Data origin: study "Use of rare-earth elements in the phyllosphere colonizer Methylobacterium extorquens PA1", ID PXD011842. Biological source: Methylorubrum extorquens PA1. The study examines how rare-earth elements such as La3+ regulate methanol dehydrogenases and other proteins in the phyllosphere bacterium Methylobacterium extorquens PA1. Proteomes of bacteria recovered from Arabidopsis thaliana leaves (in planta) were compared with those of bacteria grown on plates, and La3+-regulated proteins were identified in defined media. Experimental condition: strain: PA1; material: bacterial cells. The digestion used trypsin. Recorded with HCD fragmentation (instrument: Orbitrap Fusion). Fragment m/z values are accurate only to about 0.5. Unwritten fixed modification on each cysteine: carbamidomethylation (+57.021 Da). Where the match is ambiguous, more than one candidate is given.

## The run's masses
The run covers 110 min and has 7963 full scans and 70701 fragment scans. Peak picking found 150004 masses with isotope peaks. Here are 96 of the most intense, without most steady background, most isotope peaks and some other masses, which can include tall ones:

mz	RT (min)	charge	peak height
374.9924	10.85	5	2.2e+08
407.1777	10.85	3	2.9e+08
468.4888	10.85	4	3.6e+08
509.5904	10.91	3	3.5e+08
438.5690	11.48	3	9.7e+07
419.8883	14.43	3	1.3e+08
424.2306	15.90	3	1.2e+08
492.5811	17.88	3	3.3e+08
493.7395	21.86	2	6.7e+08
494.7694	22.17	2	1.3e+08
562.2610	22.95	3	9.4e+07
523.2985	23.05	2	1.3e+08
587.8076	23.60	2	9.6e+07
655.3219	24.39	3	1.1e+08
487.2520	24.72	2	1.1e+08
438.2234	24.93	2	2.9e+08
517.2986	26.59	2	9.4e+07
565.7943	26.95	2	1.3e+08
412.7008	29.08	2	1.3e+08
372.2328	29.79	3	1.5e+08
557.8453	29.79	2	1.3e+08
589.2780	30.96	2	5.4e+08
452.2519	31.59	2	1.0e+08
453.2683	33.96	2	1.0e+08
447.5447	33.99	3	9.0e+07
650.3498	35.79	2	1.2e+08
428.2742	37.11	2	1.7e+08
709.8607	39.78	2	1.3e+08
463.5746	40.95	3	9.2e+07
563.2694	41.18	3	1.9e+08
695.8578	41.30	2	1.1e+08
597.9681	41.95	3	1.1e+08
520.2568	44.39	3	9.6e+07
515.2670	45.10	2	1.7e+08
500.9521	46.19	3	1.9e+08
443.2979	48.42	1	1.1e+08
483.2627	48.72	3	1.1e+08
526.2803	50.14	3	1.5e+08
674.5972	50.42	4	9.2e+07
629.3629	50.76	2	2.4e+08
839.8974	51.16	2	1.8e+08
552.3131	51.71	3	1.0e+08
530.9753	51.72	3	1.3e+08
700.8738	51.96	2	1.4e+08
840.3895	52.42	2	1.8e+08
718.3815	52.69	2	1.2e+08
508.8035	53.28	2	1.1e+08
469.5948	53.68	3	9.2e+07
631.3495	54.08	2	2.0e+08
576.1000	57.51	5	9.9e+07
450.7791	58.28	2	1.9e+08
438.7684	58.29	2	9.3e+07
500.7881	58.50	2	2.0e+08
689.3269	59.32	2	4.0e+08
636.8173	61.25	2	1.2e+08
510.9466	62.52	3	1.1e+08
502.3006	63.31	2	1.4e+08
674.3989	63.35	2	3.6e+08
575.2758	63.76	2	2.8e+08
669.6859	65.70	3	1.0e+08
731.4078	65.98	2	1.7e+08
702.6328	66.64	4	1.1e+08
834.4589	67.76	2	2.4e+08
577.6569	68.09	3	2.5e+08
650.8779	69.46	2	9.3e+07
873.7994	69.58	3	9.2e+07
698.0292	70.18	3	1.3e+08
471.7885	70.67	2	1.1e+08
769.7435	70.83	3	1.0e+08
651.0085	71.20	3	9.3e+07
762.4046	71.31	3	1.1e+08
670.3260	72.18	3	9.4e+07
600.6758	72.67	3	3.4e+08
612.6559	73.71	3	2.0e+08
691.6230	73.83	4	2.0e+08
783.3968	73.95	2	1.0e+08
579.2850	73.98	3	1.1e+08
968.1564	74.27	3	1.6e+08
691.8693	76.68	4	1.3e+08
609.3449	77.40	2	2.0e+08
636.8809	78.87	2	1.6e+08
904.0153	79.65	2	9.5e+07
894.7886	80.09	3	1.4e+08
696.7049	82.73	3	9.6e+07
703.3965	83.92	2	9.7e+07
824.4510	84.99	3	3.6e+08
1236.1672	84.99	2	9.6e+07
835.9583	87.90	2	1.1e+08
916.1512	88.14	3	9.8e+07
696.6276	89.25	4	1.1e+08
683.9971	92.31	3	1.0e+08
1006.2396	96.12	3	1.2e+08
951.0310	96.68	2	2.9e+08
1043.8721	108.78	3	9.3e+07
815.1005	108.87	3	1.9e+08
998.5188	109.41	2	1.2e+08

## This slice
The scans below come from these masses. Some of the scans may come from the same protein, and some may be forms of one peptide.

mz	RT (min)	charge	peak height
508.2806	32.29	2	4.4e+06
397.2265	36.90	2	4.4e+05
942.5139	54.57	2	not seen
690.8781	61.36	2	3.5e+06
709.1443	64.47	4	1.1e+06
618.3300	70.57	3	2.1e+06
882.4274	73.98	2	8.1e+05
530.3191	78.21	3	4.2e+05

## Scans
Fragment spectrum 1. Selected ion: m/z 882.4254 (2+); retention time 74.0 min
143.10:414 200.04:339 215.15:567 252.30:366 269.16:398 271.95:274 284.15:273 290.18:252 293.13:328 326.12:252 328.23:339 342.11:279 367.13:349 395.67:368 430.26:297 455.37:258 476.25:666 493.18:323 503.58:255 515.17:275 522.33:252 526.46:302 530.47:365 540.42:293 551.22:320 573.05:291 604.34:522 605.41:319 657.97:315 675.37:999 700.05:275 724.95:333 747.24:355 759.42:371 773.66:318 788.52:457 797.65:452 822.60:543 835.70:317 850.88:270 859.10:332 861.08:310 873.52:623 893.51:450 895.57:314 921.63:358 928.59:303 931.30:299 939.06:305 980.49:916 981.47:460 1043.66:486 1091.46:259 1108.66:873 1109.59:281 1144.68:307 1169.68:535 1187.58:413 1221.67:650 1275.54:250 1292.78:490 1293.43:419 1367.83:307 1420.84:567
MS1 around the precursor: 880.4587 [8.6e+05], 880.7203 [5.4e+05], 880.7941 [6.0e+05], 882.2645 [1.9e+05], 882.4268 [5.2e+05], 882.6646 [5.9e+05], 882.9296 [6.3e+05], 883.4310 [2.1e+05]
Likeliest peptide: GSAGAQALQSAFAQWRD, probability 99%
From: Histidine kinase (KEC54_05010, A0AAX3WL86, Methylorubrum extorquens)
Peak labels: 290.18 -> y2 | 326.12 -> b5-H2O | 455.37 -> b6-NH3 | 476.25 -> y3 | 604.34 -> y4 | 675.37 -> y5 | 822.60 -> y6 | 873.52 -> precursor-H2O^2 | 893.51 -> y7 | 980.49 -> y8 | 981.47 -> y8 iso1 | 1108.66 -> y9 | 1109.59 -> y9 iso1 | 1221.67 -> y10 | 1292.78 -> y11 | 1420.84 -> y12

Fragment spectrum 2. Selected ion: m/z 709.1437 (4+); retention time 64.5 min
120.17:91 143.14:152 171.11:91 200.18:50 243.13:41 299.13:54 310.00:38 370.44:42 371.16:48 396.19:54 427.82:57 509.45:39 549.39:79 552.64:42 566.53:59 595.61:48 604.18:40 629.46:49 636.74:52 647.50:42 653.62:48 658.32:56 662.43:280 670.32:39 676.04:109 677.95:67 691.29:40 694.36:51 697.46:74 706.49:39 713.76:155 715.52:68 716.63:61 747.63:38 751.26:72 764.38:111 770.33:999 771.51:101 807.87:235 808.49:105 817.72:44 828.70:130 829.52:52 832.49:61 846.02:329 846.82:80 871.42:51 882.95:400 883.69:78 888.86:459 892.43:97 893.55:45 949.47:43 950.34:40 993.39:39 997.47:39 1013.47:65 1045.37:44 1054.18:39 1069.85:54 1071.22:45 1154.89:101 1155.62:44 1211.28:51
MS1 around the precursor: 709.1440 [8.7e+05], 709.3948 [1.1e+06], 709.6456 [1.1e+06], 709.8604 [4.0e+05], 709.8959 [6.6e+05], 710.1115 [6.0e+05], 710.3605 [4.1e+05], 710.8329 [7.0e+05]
Likeliest peptide: AVQNIGLLQLKDEEASRGSPVSGLPVR, probability 99%
From: Histidine kinase (KEC54_05010, A0AAX3WL86, Methylorubrum extorquens)
Peak labels: 143.14 -> a2 | 171.11 -> b2 | 299.13 -> b3 | 371.16 -> y3 | 396.19 -> b4-NH3 | 647.50 -> b12^2 | 676.04 -> y19^3 | 706.49 -> y14^2 | 713.76 -> y20^3 | 770.33 -> y22^3 | 807.87 -> y23^3 | 828.70 -> y16^2 | 846.02 -> y24^3 | 888.86 -> y25^3 | 892.43 -> y17^2 | 1054.18 -> b20^2 | 1069.85 -> y20^2 | 1154.89 -> y22^2 | 1211.28 -> y23^2

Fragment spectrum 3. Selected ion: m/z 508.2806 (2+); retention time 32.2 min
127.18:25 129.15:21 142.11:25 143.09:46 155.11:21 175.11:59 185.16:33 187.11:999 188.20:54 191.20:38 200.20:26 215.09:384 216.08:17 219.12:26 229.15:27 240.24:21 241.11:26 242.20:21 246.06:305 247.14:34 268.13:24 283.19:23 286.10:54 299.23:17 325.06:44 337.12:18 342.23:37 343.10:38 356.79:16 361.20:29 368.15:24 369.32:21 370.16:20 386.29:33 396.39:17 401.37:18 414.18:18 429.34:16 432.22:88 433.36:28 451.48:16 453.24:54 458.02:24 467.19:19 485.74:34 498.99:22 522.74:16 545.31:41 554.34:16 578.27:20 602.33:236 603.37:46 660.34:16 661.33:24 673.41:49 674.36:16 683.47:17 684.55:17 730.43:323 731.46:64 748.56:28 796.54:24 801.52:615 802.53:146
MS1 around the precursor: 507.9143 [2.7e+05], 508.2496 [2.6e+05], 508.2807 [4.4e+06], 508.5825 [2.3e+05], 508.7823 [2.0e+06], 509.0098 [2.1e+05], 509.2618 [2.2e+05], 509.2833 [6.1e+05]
Likeliest peptide: TLAGAGIADAR, probability 99%
From: Enoyl-[acyl-carrier-protein] reductase [NADH] (fabI, A0A1S1PBD6, Methylorubrum extorquens)
Peak labels: 175.11 -> y1 | 187.11 -> a2 | 215.09 -> b2 | 229.15 -> y2-NH3 | 246.06 -> y2 | 268.13 -> b3-H2O | 286.10 -> b3 | 361.20 -> y3 | 432.22 -> y4 | 433.36 -> y4 iso1 | 453.24 -> b6-H2O | 545.31 -> y5 | 602.33 -> y6 | 603.37 -> y6 iso1 | 673.41 -> y7 | 674.36 -> y7 iso1 | 730.43 -> y8 | 731.46 -> y8 iso1 | 801.52 -> y9 | 802.53 -> y9 iso1

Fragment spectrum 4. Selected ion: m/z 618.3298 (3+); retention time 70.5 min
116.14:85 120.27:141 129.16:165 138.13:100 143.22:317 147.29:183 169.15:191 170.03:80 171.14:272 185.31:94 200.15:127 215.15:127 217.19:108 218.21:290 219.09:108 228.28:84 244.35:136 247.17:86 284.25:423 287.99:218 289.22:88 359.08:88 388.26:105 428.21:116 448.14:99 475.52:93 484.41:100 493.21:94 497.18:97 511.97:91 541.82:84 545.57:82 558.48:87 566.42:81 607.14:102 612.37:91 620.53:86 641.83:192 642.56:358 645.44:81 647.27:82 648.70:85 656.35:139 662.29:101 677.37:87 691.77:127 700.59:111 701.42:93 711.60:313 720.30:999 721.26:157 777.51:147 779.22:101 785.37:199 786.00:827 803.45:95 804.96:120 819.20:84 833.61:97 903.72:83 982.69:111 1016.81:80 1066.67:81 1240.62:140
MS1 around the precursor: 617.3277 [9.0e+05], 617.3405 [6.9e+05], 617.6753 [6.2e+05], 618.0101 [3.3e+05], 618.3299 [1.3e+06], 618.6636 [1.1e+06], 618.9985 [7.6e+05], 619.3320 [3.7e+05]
Likeliest peptide: GLIMGVANDHSIAWGIAK, probability 99%
From: Enoyl-[acyl-carrier-protein] reductase [NADH] (fabI, A0A1S1PBD6, Methylorubrum extorquens)
Peak labels: 129.16 -> y1-H2O | 143.22 -> a2 | 147.29 -> y1 | 171.14 -> b2 | 200.15 -> y2-H2O | 218.21 -> y2 | 284.25 -> b3 | 388.26 -> y4 | 612.37 -> precursor-H2O^3 | 641.83 -> y12^2 | 645.44 -> y6 | 720.30 -> y14^2 | 785.37 -> y15^2 | 982.69 -> y9

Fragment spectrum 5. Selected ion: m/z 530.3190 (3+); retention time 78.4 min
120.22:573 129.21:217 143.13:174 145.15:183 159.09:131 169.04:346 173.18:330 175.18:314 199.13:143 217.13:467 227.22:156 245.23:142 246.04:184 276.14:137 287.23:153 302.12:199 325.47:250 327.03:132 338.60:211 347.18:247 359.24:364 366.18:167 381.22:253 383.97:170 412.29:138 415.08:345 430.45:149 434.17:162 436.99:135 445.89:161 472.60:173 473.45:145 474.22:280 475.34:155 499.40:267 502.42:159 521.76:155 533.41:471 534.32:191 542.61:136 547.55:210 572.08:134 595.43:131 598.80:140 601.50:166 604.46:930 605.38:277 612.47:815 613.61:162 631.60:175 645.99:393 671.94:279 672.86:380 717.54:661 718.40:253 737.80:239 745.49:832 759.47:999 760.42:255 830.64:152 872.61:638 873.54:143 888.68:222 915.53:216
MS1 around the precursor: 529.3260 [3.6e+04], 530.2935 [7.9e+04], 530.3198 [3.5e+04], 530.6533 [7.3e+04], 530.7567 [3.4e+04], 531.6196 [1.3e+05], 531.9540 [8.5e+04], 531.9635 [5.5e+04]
Likeliest peptide: VRENLFLIGLSSLK, probability 99%
From: Histidine kinase (KEC54_05010, A0AAX3WL86, Methylorubrum extorquens)
Peak labels: 120.22 -> Imm-F | 347.18 -> y3 | 359.24 -> y7^2 | 436.99 -> b7^2 | 499.40 -> b4 | 547.55 -> y5 | 595.43 -> b5-NH3 | 604.46 -> y6 | 605.38 -> y6 iso1 | 612.47 -> b5 | 613.61 -> b5 iso1 | 717.54 -> y7 | 718.40 -> y7 iso1 | 745.49 -> y13^2 | 759.47 -> b6 | 760.42 -> b6 iso1 | 830.64 -> y8 | 872.61 -> b7 | 873.54 -> b7 iso1

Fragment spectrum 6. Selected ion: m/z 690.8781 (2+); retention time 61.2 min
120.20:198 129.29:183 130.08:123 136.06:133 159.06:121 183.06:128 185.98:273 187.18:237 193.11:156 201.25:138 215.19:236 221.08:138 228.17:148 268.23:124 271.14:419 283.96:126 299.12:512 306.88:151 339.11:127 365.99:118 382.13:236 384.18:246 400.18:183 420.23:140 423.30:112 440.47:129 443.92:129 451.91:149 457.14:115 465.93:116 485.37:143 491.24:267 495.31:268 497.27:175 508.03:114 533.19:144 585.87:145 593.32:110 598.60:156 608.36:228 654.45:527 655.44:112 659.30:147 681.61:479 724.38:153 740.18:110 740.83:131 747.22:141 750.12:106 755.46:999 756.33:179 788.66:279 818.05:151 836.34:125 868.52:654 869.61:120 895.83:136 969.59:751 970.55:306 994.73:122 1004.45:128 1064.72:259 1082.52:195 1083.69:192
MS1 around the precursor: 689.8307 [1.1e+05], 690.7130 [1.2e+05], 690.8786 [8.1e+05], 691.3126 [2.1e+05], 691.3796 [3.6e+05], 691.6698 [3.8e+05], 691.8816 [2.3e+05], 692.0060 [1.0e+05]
Likeliest peptide: GGALLTLTYAGSTR, probability 99%
From: Enoyl-[acyl-carrier-protein] reductase [NADH] (fabI, A0A1S1PBD6, Methylorubrum extorquens)
Peak labels: 136.06 -> Imm-Y | 185.98 -> b3 | 271.14 -> a4 | 299.12 -> b4 | 420.23 -> y4 | 485.37 -> a6 or y9^2 | 491.24 -> y5 | 495.31 -> b6-H2O | 598.60 -> y11^2 | 608.36 -> b7-H2O | 654.45 -> y6 | 655.44 -> y6 iso1 | 681.61 -> precursor-H2O^2 | 755.46 -> y7 | 756.33 -> y7 iso1 | 868.52 -> y8 | 869.61 -> y8 iso1 | 969.59 -> y9 | 970.55 -> y9 iso1 | 1082.52 -> y10

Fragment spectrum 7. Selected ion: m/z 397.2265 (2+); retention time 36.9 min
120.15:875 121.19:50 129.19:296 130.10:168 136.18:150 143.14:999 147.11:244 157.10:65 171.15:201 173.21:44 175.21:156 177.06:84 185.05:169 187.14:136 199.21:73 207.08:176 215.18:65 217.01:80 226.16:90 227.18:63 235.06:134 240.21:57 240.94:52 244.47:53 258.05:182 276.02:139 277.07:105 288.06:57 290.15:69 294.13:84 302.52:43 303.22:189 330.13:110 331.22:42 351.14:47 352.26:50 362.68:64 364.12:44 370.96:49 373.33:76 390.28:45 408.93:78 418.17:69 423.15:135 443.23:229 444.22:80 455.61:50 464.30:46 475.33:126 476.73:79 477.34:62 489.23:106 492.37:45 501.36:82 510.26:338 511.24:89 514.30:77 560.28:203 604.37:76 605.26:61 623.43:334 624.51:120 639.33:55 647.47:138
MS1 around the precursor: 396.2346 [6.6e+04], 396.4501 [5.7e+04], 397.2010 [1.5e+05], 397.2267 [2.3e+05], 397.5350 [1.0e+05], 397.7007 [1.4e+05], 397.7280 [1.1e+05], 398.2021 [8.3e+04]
Likeliest peptide: AVISFEK, probability 95%
From: Histidine kinase (KEC54_05010, A0AAX3WL86, Methylorubrum extorquens)
Peak labels: 120.15 -> Imm-F | 129.19 -> y1-H2O | 143.14 -> a2 | 147.11 -> y1 | 171.15 -> b2 | 276.02 -> y2 | 423.15 -> y3 | 510.26 -> y4 | 511.24 -> y4 iso1 | 623.43 -> y5 | 624.51 -> y5 iso1 | 647.47 -> b6

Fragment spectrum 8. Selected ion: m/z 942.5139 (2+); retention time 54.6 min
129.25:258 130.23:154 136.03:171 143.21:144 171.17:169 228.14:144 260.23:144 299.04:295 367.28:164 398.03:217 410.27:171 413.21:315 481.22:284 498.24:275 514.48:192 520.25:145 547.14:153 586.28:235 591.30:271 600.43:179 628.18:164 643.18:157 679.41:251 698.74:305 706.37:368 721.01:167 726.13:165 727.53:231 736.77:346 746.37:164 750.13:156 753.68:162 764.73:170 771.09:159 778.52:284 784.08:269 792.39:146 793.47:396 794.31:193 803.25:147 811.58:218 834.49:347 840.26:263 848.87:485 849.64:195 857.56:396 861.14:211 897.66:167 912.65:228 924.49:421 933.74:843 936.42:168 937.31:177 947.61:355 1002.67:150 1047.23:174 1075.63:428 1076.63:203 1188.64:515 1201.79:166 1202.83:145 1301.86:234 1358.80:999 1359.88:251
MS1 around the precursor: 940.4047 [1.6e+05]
Likeliest peptide: AVQNIGLLQLKDEEASR, probability 99%
From: Histidine kinase (KEC54_05010, A0AAX3WL86, Methylorubrum extorquens)
Peak labels: 143.21 -> a2 | 171.17 -> b2 | 413.21 -> b4 | 591.30 -> y5 | 679.41 -> b7-NH3 | 706.37 -> y6 | 736.77 -> y13^2 | 793.47 -> y14^2 | 834.49 -> y7 | 857.56 -> y15^2 | 933.74 -> precursor-H2O^2 | 947.61 -> y8 | 1075.63 -> y9 | 1076.63 -> y9 iso1 | 1188.64 -> y10 | 1301.86 -> y11 | 1358.80 -> y12 | 1359.88 -> y12 iso1

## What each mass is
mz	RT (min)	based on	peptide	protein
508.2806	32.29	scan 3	TLAGAGIADAR	fabI
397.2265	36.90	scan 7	AVISFEK	Histidine kinase (A0AAX3WL86)
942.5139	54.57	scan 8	AVQNIGLLQLKDEEASR	Histidine kinase (A0AAX3WL86)
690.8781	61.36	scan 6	GGALLTLTYAGSTR	fabI
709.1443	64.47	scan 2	AVQNIGLLQLKDEEASRGSPVSGLPVR	Histidine kinase (A0AAX3WL86)
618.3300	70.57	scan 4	GLIMGVANDHSIAWGIAK	fabI
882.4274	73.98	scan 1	GSAGAQALQSAFAQWRD	Histidine kinase (A0AAX3WL86)
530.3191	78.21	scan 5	VRENLFLIGLSSLK	Histidine kinase (A0AAX3WL86)

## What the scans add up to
- Scans 1, 2, 5, 7 and 8: 5 peptides of Histidine kinase (KEC54_05010, A0AAX3WL86, Methylorubrum extorquens). These scans cover residues 401-441 and 469-492 of its 492 residues.
- Scans 3, 4 and 6: 3 peptides of Enoyl-[acyl-carrier-protein] reductase [NADH] (fabI, A0A1S1PBD6, Methylorubrum extorquens). These scans cover residues 10-27, 140-153 and 196-206 of its 276 residues.